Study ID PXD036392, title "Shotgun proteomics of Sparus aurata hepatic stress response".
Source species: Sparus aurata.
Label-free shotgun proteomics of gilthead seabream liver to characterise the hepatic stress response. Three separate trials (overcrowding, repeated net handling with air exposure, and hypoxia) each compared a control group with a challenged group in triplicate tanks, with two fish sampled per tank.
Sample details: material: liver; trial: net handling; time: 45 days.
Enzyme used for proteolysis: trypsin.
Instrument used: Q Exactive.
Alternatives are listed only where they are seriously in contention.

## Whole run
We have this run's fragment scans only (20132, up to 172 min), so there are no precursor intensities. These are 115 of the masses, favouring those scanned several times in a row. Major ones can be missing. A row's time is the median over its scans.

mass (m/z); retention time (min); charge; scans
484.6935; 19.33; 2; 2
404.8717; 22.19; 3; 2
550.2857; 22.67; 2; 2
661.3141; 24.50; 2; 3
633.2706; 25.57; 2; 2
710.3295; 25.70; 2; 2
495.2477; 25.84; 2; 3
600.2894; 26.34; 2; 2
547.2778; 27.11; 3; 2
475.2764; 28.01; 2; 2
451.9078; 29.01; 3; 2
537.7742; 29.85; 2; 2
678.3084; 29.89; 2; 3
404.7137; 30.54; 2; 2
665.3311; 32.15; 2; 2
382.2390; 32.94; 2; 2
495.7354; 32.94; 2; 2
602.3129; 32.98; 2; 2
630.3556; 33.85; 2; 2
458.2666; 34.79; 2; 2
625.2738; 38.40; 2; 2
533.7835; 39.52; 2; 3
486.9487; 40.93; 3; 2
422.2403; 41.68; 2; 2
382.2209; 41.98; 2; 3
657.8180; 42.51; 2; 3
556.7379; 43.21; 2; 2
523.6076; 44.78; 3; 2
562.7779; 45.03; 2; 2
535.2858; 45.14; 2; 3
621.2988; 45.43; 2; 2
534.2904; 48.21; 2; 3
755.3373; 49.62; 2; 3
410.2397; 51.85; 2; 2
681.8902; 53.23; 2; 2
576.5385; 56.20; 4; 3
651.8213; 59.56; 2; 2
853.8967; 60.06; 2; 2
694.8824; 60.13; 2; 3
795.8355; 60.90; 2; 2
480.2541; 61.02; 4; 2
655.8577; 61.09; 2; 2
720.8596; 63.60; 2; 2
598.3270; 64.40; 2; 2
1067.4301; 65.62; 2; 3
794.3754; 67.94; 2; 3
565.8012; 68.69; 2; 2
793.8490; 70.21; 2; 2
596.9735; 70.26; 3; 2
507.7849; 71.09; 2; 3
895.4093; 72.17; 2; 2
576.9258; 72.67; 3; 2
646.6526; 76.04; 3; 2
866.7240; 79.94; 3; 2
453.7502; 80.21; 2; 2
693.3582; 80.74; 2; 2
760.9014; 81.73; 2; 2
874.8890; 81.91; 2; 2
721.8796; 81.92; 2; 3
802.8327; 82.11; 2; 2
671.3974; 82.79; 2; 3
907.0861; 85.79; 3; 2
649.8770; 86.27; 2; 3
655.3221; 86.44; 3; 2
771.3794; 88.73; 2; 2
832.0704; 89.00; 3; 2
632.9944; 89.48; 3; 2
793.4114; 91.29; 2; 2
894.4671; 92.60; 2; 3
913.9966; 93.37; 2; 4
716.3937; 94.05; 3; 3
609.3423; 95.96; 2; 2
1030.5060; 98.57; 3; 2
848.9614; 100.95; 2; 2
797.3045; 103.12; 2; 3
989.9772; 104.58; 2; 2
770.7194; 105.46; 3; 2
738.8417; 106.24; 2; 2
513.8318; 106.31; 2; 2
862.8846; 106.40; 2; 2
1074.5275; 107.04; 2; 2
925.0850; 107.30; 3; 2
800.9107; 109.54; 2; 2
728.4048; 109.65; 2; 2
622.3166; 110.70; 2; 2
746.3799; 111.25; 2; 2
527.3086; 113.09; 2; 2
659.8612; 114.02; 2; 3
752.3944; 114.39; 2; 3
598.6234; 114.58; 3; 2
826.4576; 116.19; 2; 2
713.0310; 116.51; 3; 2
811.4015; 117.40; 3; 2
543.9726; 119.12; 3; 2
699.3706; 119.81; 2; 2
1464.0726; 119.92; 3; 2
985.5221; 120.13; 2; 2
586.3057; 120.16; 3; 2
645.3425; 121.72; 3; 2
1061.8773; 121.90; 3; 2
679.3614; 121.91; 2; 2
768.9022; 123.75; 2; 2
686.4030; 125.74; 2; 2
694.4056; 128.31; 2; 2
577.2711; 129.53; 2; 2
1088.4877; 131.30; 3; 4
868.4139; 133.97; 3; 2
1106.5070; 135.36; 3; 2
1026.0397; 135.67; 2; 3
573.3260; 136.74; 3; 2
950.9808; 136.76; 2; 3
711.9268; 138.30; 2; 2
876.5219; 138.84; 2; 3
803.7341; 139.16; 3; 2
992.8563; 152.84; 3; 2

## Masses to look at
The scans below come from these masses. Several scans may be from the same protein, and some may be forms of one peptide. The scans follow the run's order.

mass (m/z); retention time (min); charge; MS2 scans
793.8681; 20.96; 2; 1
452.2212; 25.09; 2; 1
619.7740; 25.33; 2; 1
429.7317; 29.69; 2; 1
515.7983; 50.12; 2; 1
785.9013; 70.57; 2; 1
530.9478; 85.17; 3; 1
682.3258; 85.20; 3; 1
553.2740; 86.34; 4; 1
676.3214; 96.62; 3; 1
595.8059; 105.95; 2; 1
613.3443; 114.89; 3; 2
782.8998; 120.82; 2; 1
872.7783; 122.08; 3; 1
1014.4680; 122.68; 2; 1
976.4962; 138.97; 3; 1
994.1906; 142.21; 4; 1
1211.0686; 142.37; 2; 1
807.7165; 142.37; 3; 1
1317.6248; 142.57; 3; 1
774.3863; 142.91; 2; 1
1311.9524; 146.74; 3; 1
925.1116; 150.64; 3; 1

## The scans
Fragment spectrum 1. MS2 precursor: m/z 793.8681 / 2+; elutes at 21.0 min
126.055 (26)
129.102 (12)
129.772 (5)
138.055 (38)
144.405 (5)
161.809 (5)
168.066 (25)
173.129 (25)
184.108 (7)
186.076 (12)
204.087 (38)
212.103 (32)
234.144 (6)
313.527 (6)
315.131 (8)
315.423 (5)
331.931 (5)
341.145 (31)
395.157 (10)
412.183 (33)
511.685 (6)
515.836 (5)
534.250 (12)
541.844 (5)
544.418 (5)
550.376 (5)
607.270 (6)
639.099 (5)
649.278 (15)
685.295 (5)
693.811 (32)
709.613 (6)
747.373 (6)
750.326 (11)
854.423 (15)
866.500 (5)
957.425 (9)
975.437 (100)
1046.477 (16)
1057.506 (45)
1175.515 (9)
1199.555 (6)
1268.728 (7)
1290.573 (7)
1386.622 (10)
Peptide call: TVPNEAPQTN(+0.98)GNESK (0.98)
Ion assignments: 234.144 is y2, 534.250 is y5, 649.278 is y6, 750.326 is y7, 975.437 is y9, 1046.477 is y10, 1175.515 is y11, 1386.622 is y13, 693.811 is y13 2+, 129.102 is y1-H2O, 957.425 is y9-H2O, 685.295 is y13-NH3 2+, 173.129 is a2, 315.131 is int(NEA), 341.145 is int(PNE), 412.183 is int(PNEA)

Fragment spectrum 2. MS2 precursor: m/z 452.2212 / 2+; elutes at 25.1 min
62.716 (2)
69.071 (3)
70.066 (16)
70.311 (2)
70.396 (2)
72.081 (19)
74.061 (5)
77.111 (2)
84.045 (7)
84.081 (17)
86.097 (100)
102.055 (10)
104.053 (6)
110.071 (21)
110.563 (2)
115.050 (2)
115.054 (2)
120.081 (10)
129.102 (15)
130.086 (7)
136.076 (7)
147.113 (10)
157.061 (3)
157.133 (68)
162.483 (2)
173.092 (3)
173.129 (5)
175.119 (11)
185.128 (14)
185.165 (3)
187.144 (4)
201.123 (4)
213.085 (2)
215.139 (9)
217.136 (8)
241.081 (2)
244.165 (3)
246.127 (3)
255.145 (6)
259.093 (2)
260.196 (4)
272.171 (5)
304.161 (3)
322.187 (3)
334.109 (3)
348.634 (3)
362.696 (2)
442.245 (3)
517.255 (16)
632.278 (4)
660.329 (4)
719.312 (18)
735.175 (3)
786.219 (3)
Peptide call: AISDMNPR (0.95)
Ion assignments: 175.119 is y1, 272.171 is y2, 517.255 is y4, 719.312 is y6, 185.128 is b2, 255.145 is y2-NH3, 157.133 is a2, 244.165 is a3, 173.129 is int(IS-CO), 201.123 is int(IS), 334.109 is int(SDM), 70.066 is immonium P, 86.097 is immonium L/I, 104.053 is immonium M

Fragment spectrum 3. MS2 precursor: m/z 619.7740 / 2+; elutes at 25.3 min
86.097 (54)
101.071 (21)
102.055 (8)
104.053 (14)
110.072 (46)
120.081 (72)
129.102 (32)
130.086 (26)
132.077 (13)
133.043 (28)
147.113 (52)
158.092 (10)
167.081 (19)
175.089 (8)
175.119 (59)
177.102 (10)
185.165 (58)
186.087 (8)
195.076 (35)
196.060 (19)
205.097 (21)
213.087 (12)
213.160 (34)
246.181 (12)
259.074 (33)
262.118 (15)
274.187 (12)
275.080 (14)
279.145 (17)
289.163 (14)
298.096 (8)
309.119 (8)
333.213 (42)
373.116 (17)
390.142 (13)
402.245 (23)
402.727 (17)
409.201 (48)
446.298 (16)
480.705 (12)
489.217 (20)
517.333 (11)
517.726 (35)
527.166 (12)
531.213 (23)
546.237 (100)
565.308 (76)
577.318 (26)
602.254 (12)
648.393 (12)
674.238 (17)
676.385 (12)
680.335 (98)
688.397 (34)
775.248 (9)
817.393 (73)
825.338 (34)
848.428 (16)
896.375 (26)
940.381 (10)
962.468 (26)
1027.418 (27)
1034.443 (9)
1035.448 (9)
Peptide call: FGGC(+57.02)HDYQVR (0.99)
Ion assignments: 175.119 is y1, 274.187 is y2, 402.245 is y3, 565.308 is y4, 680.335 is y5, 817.393 is y6, 409.201 is y6 2+, 489.217 is y7 2+, 1034.443 is y8, 517.726 is y8 2+, 546.237 is y9 2+, 205.097 is b2, 262.118 is b3, 674.238 is b6, 158.092 is y1-NH3, 480.705 is y7-NH3 2+, 177.102 is a2, 275.080 is int(GGC(+57.02)), 298.096 is int(C(+57.02)H), 101.071 is immonium Q, 110.072 is immonium H, 120.081 is immonium F, 133.043 is immonium C(cam), 1035.448 is y8 iso1

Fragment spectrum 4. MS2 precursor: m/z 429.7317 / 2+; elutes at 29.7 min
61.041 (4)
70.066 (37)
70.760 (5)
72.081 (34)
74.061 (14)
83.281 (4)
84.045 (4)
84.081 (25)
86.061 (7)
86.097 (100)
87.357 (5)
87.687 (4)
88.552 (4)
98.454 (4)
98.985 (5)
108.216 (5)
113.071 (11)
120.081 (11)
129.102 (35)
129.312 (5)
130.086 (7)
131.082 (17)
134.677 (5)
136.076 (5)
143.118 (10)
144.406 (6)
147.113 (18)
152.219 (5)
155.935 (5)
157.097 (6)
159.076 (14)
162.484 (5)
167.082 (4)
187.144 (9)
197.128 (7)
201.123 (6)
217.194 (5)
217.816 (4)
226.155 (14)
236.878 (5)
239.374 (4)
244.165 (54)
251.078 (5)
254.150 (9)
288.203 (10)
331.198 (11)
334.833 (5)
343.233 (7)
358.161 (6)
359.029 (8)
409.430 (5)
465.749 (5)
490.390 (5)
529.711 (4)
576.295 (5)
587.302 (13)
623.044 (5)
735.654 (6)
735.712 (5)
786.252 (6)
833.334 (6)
Peptide call: GTLEDVPK (0.99)
Ion assignments: 147.113 is y1, 244.165 is y2, 343.233 is y3, 587.302 is y5, 159.076 is b2, 129.102 is y1-H2O, 130.086 is y1-NH3, 226.155 is y2-H2O, 254.150 is b3-H2O, 131.082 is a2, 197.128 is int(VP), 358.161 is int(LED), 70.066 is immonium P, 72.081 is immonium V, 74.061 is immonium T, 84.045 is immonium E-H2O, 84.081 is immonium K-NH3, 86.097 is immonium L/I

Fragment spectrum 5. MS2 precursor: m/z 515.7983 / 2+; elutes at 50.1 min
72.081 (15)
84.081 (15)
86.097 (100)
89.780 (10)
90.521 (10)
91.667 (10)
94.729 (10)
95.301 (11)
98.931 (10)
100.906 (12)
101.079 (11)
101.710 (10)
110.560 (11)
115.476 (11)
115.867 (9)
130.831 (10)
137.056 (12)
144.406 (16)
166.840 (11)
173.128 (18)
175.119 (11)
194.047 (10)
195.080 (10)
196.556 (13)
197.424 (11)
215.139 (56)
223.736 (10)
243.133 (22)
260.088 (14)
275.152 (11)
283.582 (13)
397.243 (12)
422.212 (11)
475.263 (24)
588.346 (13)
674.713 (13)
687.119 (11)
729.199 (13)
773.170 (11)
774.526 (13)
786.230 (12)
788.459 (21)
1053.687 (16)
Peptide call: LESLITQAR (0.98)
Ion assignments: 175.119 is y1, 475.263 is y4, 588.346 is y5, 788.459 is y7, 243.133 is b2, 215.139 is a2, 86.097 is immonium L/I

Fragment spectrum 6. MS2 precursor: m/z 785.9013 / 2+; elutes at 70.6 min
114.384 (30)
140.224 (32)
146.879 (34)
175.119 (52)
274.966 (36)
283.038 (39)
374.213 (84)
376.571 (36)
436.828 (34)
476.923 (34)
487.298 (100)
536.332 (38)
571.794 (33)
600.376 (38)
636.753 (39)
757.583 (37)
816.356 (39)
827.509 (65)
Peptide call: (+42.01)-SNNNASNNLIIAQR (0.90)
Ion assignments: 175.119 is y1, 374.213 is y3, 487.298 is y4, 600.376 is y5, 827.509 is y7

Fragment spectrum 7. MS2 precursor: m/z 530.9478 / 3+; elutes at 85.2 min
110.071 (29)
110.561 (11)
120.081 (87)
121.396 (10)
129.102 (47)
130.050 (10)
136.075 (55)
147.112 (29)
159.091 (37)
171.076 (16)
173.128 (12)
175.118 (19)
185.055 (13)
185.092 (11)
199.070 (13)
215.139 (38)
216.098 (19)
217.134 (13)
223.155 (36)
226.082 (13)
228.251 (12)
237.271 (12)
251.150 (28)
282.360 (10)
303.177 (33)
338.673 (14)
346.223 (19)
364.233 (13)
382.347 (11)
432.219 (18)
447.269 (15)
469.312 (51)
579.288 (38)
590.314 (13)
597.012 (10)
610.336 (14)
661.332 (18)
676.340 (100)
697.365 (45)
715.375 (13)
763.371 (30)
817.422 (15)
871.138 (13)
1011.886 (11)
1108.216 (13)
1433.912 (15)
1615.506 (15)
Peptide call: HIITYSLSPFEQR (0.99)
Ion assignments: 175.118 is y1, 303.177 is y2, 432.219 is y3, 579.288 is y4, 676.340 is y5, 338.673 is y5 2+, 763.371 is y6, 251.150 is b2, 364.233 is b3, 715.375 is b6, 346.223 is b3-H2O, 447.269 is b4-H2O, 610.336 is b5-H2O, 697.365 is b6-H2O, 223.155 is a2, 185.092 is int(SP), 215.139 is int(IT), 110.071 is immonium H, 120.081 is immonium F, 136.075 is immonium Y

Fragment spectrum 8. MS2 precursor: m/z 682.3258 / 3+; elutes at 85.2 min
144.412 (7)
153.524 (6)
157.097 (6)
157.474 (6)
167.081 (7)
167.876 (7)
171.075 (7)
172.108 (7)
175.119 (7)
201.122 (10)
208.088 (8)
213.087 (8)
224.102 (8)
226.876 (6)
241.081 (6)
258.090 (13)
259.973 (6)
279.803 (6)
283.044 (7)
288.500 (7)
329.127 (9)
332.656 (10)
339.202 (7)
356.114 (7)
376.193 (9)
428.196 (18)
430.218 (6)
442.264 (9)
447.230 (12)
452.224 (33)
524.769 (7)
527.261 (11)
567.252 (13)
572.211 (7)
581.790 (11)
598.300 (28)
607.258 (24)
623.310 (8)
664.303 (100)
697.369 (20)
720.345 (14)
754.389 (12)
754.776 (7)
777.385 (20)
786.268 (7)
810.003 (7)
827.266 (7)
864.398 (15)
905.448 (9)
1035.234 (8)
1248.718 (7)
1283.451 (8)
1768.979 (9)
Peptide call: C(+57.02)PAVVAVGPC(+57.02)EQLPDYNR (0.99)
Ion assignments: 175.119 is y1, 452.224 is y3, 567.252 is y4, 664.303 is y5, 332.656 is y5 2+, 777.385 is y6, 905.448 is y7, 258.090 is b2, 329.127 is b3, 428.196 is b4, 527.261 is b5, 598.300 is b6, 697.369 is b7, 754.389 is b8, 157.097 is int(VG), 213.087 is int(PD), 339.202 is int(QLP)

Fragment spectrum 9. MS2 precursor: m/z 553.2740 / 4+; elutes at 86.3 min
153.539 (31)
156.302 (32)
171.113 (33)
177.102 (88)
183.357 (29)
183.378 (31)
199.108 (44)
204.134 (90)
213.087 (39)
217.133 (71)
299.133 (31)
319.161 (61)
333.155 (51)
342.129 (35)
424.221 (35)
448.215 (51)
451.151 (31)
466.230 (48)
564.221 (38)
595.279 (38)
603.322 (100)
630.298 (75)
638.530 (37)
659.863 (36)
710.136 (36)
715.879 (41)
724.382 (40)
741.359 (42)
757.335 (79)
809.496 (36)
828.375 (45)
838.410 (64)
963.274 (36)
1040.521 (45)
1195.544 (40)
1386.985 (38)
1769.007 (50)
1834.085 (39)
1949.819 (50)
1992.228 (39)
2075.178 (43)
Peptide call: GFQVAPEHHNAAIPFQFN(+0.98)GK (0.90)
Ion assignments: 204.134 is y2, 319.161 is y3, 466.230 is y4, 741.359 is y6, 838.410 is y7, 333.155 is b3, 630.298 is b12 2+, 448.215 is y4-H2O, 177.102 is a2

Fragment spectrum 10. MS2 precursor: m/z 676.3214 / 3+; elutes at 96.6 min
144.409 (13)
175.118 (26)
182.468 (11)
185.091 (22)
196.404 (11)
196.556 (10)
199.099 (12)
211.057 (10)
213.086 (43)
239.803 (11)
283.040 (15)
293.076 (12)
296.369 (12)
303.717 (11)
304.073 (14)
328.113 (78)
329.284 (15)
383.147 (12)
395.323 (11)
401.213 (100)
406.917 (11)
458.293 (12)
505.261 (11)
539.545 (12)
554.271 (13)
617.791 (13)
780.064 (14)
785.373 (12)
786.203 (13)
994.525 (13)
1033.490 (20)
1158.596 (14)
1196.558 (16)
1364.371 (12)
Peptide call: DPDLPGVHYFTATPDPER (0.90)
Ion assignments: 175.118 is y1, 401.213 is y3, 785.373 is y7, 1033.490 is y9, 1196.558 is y10, 213.086 is b2, 328.113 is b3, 185.091 is a2, 554.271 is int(PGVHY)

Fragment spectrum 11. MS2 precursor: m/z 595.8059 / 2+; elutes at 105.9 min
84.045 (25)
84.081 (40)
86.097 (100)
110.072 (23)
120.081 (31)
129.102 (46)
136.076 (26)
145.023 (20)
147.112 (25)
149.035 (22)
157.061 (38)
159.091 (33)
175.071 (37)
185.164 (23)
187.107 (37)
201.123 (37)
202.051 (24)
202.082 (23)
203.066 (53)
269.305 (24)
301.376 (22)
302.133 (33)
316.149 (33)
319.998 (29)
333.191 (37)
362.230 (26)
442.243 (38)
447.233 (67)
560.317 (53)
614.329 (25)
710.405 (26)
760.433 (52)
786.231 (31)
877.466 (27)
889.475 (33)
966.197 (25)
Peptide call: SDVESILNWK (0.99)
Ion assignments: 147.112 is y1, 333.191 is y2, 447.233 is y3, 560.317 is y4, 760.433 is y6, 889.475 is y7, 203.066 is b2, 302.133 is b3, 129.102 is y1-H2O, 175.071 is a2, 201.123 is int(SI), 316.149 is int(VES), 84.045 is immonium E-H2O, 84.081 is immonium K-NH3, 86.097 is immonium L/I, 159.091 is immonium W

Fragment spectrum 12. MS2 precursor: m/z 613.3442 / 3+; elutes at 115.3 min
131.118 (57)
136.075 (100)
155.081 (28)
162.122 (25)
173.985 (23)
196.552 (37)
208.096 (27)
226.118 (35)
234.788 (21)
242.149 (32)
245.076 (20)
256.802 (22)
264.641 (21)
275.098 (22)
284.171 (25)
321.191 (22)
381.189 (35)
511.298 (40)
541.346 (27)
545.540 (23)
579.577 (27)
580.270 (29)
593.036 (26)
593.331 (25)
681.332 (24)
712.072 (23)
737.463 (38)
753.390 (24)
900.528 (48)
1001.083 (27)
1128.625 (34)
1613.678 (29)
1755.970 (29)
Peptide call: LQGPATAAEVYLILNHK (0.90)
Ion assignments: 284.171 is y2, 511.298 is y4, 737.463 is y6, 900.528 is y7, 242.149 is b2, 381.189 is y3-NH3, 226.118 is int(GPA), 136.075 is immonium Y

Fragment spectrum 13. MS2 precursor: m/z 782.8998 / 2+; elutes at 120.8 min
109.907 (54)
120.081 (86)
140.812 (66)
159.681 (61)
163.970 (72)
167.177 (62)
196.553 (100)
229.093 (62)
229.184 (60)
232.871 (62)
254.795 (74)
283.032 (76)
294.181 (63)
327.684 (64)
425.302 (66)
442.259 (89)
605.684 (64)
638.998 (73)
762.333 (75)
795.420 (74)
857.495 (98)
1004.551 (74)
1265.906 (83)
Peptide call: NNGAGFFLEHLAFK (0.90)
Ion assignments: 294.181 is y2, 857.495 is y7, 1004.551 is y8, 229.093 is b2, 120.081 is immonium F

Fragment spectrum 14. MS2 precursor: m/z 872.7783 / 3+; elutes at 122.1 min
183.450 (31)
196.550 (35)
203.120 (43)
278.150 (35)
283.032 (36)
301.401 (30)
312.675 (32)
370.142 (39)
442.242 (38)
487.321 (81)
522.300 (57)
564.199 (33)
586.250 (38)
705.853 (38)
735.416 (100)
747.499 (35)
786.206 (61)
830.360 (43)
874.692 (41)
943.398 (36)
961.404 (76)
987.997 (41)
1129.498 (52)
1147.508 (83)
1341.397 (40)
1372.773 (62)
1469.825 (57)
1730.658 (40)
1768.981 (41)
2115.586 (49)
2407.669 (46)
Peptide call: HAEIEYSMVSPPTISTSAIDLNLK (0.60)
Ion assignments: 487.321 is y4, 1372.773 is y13, 1469.825 is y14, 735.416 is y14 2+, 830.360 is b7, 961.404 is b8, 1147.508 is b10, 522.300 is y10-H2O 2+, 1768.981 is y17-H2O, 943.398 is b8-H2O, 1129.498 is b10-H2O

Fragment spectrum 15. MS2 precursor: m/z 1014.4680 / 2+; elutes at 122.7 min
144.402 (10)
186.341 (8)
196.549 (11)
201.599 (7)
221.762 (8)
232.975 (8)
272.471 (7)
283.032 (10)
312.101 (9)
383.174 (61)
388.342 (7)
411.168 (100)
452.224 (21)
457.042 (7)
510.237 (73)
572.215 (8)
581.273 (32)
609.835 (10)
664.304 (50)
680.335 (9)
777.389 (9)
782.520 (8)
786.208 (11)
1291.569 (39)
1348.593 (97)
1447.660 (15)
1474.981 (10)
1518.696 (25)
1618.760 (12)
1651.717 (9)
Against scan 8, the neutral mass is about 17.03 Da lighter. The peaks in common include scan 8's y3, y5 and y6. Shifted by that mass: scan 8's b3 to 312.101, b4 to 411.168, b5 to 510.237, b6 to 581.273, b7 to 680.335.
Peptide call: C(+39.99)PAVVAVGPC(+57.02)EQLPDYNR (0.70)
Ion assignments: 452.224 is y3, 664.304 is y5, 777.389 is y6, 1291.569 is y10, 1348.593 is y11, 1447.660 is y12, 1518.696 is y13, 312.101 is b3, 411.168 is b4, 510.237 is b5, 581.273 is b6, 680.335 is b7, 383.174 is a4

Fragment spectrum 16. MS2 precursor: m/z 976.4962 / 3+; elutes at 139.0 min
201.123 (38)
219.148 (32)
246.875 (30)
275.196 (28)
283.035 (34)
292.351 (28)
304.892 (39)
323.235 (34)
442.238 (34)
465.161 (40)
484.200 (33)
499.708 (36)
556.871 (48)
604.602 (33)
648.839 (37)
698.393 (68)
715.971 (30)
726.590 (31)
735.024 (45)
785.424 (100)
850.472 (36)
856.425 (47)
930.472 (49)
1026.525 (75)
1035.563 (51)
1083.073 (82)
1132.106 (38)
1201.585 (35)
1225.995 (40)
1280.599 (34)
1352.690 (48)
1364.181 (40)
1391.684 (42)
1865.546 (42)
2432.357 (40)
Peptide call: SINDAYVLLN(+0.98)LGDSVTTDHISPAGNIAR (0.40); or SIN(+0.98)DAYVLLNLGDSVTTDHISPAGNIAR (0.10)
Ion assignments (best match): 698.393 is y7, 785.424 is y8, 1035.563 is y10, 1352.690 is y13, 1026.525 is y20 2+, 1364.181 is y26 2+, 201.123 is b2, 484.200 is b5-NH3

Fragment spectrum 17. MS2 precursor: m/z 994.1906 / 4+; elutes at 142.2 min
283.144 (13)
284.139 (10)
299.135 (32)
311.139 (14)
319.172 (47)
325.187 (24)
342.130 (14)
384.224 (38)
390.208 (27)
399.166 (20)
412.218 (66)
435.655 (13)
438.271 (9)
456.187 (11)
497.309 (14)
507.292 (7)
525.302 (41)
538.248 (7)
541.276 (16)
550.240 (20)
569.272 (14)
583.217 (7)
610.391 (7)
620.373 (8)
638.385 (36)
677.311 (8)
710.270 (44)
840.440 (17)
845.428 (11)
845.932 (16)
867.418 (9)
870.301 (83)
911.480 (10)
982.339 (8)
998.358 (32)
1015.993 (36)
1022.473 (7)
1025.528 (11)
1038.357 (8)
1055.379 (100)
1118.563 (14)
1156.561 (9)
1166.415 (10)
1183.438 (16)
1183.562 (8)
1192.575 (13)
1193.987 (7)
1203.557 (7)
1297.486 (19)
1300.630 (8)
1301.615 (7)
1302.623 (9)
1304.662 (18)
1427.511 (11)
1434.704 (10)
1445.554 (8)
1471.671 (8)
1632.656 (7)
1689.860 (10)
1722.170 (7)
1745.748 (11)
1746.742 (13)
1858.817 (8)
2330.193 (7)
Peptide call: SPNIILSDANMEDAVEQSHFALFFNQGQC(+57.02)C(+57.02)C(+57.02)AGSR (0.99)
Ion assignments: 319.172 is y3, 390.208 is y4, 550.240 is y5, 710.270 is y6, 870.301 is y7, 435.655 is y7 2+, 998.358 is y8, 1055.379 is y9, 1183.438 is y10, 1297.486 is y11, 299.135 is b3, 412.218 is b4, 525.302 is b5, 638.385 is b6, 840.440 is b8, 911.480 is b9, 1025.528 is b10, 1156.561 is b11, 1471.671 is b14, 1038.357 is y9-NH3, 1166.415 is y10-NH3, 583.217 is y10-H2O 2+, 1427.511 is y12-NH3, 1193.987 is y20-NH3 2+, 507.292 is b5-H2O, 620.373 is b6-H2O, 384.224 is a4, 497.309 is a5, 610.391 is a6, 325.187 is int(PNI), 438.271 is int(PNII)

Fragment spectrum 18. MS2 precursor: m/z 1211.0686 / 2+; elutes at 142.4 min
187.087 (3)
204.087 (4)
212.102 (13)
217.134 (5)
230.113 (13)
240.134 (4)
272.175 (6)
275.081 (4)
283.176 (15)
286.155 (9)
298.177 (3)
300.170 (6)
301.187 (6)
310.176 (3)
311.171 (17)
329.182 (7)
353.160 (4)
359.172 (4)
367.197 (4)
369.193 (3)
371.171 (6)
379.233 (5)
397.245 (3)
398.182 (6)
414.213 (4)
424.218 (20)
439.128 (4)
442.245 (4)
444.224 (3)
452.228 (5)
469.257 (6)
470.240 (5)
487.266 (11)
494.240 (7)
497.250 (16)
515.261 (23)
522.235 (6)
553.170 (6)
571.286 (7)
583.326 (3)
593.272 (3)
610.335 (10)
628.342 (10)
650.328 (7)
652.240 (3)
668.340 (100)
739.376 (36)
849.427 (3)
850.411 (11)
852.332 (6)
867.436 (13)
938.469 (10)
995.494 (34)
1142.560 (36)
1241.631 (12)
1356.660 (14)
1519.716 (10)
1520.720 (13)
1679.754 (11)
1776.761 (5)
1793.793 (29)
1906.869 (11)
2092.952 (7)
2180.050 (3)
Peptide call: AGTVWINC(+57.02)YDVFGAQAPFGGYK (0.99)
Ion assignments: 310.176 is y2, 367.197 is y3, 424.218 is y4, 571.286 is y5, 668.340 is y6, 739.376 is y7, 867.436 is y8, 938.469 is y9, 995.494 is y10, 1142.560 is y11, 1241.631 is y12, 1356.660 is y13, 1519.716 is y14, 1679.754 is y15, 1793.793 is y16, 1906.869 is y17, 2092.952 is y18, 230.113 is b3, 329.182 is b4, 515.261 is b5, 628.342 is b6, 850.411 is y8-NH3, 1776.761 is y16-NH3, 212.102 is b3-H2O, 311.171 is b4-H2O, 497.250 is b5-H2O, 610.335 is b6-H2O, 301.187 is a4, 487.266 is a5, 272.175 is int(WI-CO), 275.081 is int(NC(+57.02)), 286.155 is int(VW), 300.170 is int(WI), 359.172 is int(PFGG), 414.213 is int(WIN), 439.128 is int(C(+57.02)YD), 444.224 is int(GTVW), 522.235 is int(PFGGY), 553.170 is int(NC(+57.02)YD), 1520.720 is y14 iso1

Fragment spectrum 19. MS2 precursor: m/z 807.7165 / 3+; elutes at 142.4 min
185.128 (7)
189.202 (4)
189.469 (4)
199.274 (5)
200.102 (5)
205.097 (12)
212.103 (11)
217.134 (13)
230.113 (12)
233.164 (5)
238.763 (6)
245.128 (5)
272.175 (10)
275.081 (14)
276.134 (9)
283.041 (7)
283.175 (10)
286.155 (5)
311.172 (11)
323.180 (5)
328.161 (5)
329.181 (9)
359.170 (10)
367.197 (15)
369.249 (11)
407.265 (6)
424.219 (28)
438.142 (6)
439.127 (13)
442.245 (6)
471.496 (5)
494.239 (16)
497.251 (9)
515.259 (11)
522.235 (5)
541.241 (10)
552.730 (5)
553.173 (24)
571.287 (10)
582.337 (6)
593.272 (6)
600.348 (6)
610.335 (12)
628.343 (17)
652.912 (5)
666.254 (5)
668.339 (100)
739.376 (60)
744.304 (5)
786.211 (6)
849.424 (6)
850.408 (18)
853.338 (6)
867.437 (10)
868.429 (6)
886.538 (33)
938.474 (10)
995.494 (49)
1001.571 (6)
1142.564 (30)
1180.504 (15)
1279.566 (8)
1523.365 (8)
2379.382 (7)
The same neutral mass as scan 18, in a different charge state and at about the same time. Shared peaks include scan 18's y4, y5, y6, y7, y8, y9, y10 and y11.
Peptide call: AGTVWINC(+57.02)YDVFGAQAPFGGYK (0.99)
Ion assignments: 367.197 is y3, 424.219 is y4, 571.287 is y5, 668.339 is y6, 739.376 is y7, 867.437 is y8, 938.474 is y9, 995.494 is y10, 1142.564 is y11, 230.113 is b3, 329.181 is b4, 515.259 is b5, 628.343 is b6, 1180.504 is b10, 1279.566 is b11, 850.408 is y8-NH3, 212.103 is b3-H2O, 311.172 is b4-H2O, 497.251 is b5-H2O, 610.335 is b6-H2O, 600.348 is a6, 200.102 is int(AQ), 205.097 is int(FG), 217.134 is int(PF-CO), 245.128 is int(PF), 275.081 is int(NC(+57.02)), 276.134 is int(FGA), 286.155 is int(VW), 328.161 is int(GAQA), 359.170 is int(PFGG), 438.142 is int(NC(+57.02)Y), 439.127 is int(C(+57.02)YD), 522.235 is int(PFGGY), 553.173 is int(NC(+57.02)YD)

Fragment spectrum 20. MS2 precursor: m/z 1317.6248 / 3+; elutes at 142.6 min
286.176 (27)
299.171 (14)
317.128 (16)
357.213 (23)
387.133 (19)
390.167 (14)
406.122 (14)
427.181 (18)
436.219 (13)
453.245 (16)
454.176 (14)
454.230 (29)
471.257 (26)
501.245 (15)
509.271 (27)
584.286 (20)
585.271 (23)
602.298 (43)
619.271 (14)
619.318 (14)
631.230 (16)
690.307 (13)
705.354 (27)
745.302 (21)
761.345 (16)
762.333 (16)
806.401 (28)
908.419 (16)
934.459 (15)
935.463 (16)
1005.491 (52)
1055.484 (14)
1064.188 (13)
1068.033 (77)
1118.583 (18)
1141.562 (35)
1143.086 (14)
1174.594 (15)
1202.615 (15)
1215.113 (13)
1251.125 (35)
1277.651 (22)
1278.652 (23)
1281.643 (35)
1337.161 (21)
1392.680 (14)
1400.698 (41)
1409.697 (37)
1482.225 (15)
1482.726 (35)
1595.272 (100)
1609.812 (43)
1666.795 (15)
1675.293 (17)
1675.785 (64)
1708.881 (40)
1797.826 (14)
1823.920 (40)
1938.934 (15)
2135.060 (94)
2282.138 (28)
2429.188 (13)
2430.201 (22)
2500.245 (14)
Peptide call: ATIANMC(+57.02)PEYGATAAFFPVDDVSIQYLAQTGRDTEK (0.99)
Ion assignments: 705.354 is y6, 806.401 is y7, 934.459 is y8, 1005.491 is y9, 1118.583 is y10, 1281.643 is y11, 1409.697 is y12, 1609.812 is y14, 1708.881 is y15, 1823.920 is y16, 1938.934 is y17, 2135.060 is y19, 1068.033 is y19 2+, 2282.138 is y20, 1141.562 is y20 2+, 2429.188 is y21, 1215.113 is y21 2+, 2500.245 is y22, 1400.698 is y26 2+, 1482.225 is y27 2+, 1595.272 is y29 2+, 1675.293 is y30 2+, 1797.826 is y32 2+, 286.176 is b3, 357.213 is b4, 471.257 is b5, 602.298 is b6, 762.333 is b7, 1392.680 is y12-NH3, 1666.795 is y30-NH3 2+, 453.245 is b5-H2O, 454.230 is b5-NH3, 584.286 is b6-H2O, 585.271 is b6-NH3, 745.302 is b7-NH3, 299.171 is int(IAN), 317.128 is int(ANM), 387.133 is int(C(+57.02)PE), 390.167 is int(PEY), 406.122 is int(NMC(+57.02)), 427.181 is int(PVDD), 619.271 is int(PEYGAT), 935.463 is y8 iso1, 1482.726 is y27 2+ iso1, 1675.785 is y30 2+ iso1, 2430.201 is y21 iso1

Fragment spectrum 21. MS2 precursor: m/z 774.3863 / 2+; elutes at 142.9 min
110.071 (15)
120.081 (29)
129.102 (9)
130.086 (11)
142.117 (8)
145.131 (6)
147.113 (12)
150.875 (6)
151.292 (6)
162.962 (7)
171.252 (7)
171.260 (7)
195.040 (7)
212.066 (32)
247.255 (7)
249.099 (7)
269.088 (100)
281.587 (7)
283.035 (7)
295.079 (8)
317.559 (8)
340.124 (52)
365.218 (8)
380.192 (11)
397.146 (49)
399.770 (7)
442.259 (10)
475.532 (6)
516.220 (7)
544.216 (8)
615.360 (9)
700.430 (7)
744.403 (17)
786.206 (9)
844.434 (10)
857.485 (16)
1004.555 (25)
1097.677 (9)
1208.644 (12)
Peptide call: N(-17.03)NGAGFFLEHLAFK (0.35); or NN(-17.03)GAGFFLEHLAFK (0.35)
Ion assignments (best match): 147.113 is y1, 365.218 is y3, 615.360 is y5, 744.403 is y6, 857.485 is y7, 1004.555 is y8, 1208.644 is y10, 212.066 is b2, 269.088 is b3, 340.124 is b4, 397.146 is b5, 544.216 is b6, 129.102 is y1-H2O, 130.086 is y1-NH3, 195.040 is b2-NH3, 516.220 is a6, 380.192 is int(LEH), 110.071 is immonium H, 120.081 is immonium F

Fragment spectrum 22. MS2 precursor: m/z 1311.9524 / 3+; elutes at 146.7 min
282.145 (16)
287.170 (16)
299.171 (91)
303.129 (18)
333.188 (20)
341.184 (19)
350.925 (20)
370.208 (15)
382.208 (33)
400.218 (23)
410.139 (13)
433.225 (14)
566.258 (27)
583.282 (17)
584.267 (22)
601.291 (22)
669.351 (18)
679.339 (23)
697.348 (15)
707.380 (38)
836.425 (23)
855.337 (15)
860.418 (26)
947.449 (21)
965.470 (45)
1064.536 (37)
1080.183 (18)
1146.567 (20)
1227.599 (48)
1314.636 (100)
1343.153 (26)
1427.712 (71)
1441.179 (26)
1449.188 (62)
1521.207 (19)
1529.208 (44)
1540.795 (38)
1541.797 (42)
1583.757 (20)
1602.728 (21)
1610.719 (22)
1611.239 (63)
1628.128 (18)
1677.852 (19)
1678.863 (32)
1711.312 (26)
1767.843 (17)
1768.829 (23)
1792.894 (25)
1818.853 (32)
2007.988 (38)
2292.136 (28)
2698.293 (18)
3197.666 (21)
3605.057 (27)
Peptide call: NALTNSLYC(+57.02)PDYMVGNITNDHLLSYVEENFITGR (0.99)
Ion assignments: 333.188 is y3, 707.380 is y6, 836.425 is y7, 965.470 is y8, 1064.536 is y9, 1227.599 is y10, 1314.636 is y11, 1427.712 is y12, 1540.795 is y13, 1677.852 is y14, 1792.894 is y15, 2007.988 is y17, 2292.136 is y20, 1146.567 is y20 2+, 1343.153 is y23 2+, 1449.188 is y25 2+, 1529.208 is y26 2+, 1610.719 is y27 2+, 1767.843 is y30 2+, 299.171 is b3, 400.218 is b4, 601.291 is b6, 947.449 is y8-H2O, 282.145 is b3-NH3, 382.208 is b4-H2O, 583.282 is b6-H2O, 584.267 is b6-NH3, 697.348 is b7-NH3, 860.418 is b8-NH3, 303.129 is int(TNS), 410.139 is int(DYM), 1541.797 is y13 iso1, 1678.863 is y14 iso1

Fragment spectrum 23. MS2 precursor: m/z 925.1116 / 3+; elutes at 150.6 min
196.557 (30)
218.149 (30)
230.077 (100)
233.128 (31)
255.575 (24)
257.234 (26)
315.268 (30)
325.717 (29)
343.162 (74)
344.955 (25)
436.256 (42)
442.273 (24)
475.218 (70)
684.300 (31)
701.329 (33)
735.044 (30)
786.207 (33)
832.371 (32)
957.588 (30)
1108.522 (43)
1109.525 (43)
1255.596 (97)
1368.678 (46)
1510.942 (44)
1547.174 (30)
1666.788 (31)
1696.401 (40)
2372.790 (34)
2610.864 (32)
Peptide call: DNLMQVMPYVDVLFGNETEAAAFAK (0.90)
Ion assignments: 218.149 is y2, 436.256 is y4, 1108.522 is y11, 1255.596 is y12, 1368.678 is y13, 230.077 is b2, 343.162 is b3, 701.329 is b6, 832.371 is b7, 684.300 is b6-NH3, 475.218 is int(PYVD), 1109.525 is y11 iso1

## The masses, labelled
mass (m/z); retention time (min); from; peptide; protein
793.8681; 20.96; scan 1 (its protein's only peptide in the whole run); TVPNEAPQTN(+0.98)GNESK; NCAM1 (rests on one peptide)
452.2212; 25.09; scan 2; AISDMNPR; Bactericidal permeability-increasing protein (A0A671Z349)
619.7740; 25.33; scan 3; FGGC(+57.02)HDYQVR; WxxW domain-containing protein (A0A671WFM9)
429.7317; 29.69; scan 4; GTLEDVPK; MLEC
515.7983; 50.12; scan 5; LESLITQAR; SRP68
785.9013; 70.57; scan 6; (+42.01)-SNNNASNNLIIAQR; si:ch211-286b5.5
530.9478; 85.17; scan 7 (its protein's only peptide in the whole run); HIITYSLSPFEQR; UQCRQ (rests on one peptide)
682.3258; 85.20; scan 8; C(+57.02)PAVVAVGPC(+57.02)EQLPDYNR; UQCRC1
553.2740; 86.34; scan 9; GFQVAPEHHNAAIPFQFN(+0.98)GK; ACO1
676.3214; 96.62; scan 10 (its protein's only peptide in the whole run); DPDLPGVHYFTATPDPER; SCRN3 (rests on one peptide)
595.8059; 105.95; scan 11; SDVESILNWK; ACO1
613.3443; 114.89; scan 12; LQGPATAAEVYLILNHK; GPD1
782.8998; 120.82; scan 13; NNGAGFFLEHLAFK; UQCRC1
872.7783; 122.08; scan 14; HAEIEYSMVSPPTISTSAIDLNLK (uncertain); Bactericidal permeability-increasing protein (A0A671Z349), if the peptide is right
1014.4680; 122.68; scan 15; C(+39.99)PAVVAVGPC(+57.02)EQLPDYNR (uncertain); UQCRC1, if the peptide is right
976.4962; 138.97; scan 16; SINDAYVLLN(+0.98)LGDSVTTDHISPAGNIAR (only a guess); ACO1, if the peptide is right
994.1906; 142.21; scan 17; SPNIILSDANMEDAVEQSHFALFFNQGQC(+57.02)C(+57.02)C(+57.02)AGSR; ALDH2
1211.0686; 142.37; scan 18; AGTVWINC(+57.02)YDVFGAQAPFGGYK; ALDH2
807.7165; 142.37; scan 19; AGTVWINC(+57.02)YDVFGAQAPFGGYK; ALDH2
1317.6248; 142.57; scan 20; ATIANMC(+57.02)PEYGATAAFFPVDDVSIQYLAQTGRDTEK; ACO1
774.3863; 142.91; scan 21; N(-17.03)NGAGFFLEHLAFK (only a guess); UQCRC1, if the peptide is right
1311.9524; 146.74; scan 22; NALTNSLYC(+57.02)PDYMVGNITNDHLLSYVEENFITGR; Ubiquinol-cytochrome c reductase core protein 2a (A0A671XZB4)
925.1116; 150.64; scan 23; DNLMQVMPYVDVLFGNETEAAAFAK; ADK

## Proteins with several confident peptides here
- Scans 8 and 13: 2 peptides of Mitochondrial-processing peptidase subunit beta (UQCRC1, A0A671VLZ9). These scans cover residues 156-169 and 523-540 of its 550 residues. Scans 15 and 21 may belong here too.
- Scans 9, 11 and 20: 3 peptides of Cytoplasmic aconitate hydratase (ACO1, A0A671UBD4). These scans cover residues 71-80, 307-342 and 414-433 of its 903 residues. Scan 16 may belong here too.
- Scans 17, 18 and 19: 2 peptides of aldehyde dehydrogenase (NAD(+)) (ALDH2, A0A671XID6). These scans cover residues 294-328 and 469-490 of its 521 residues.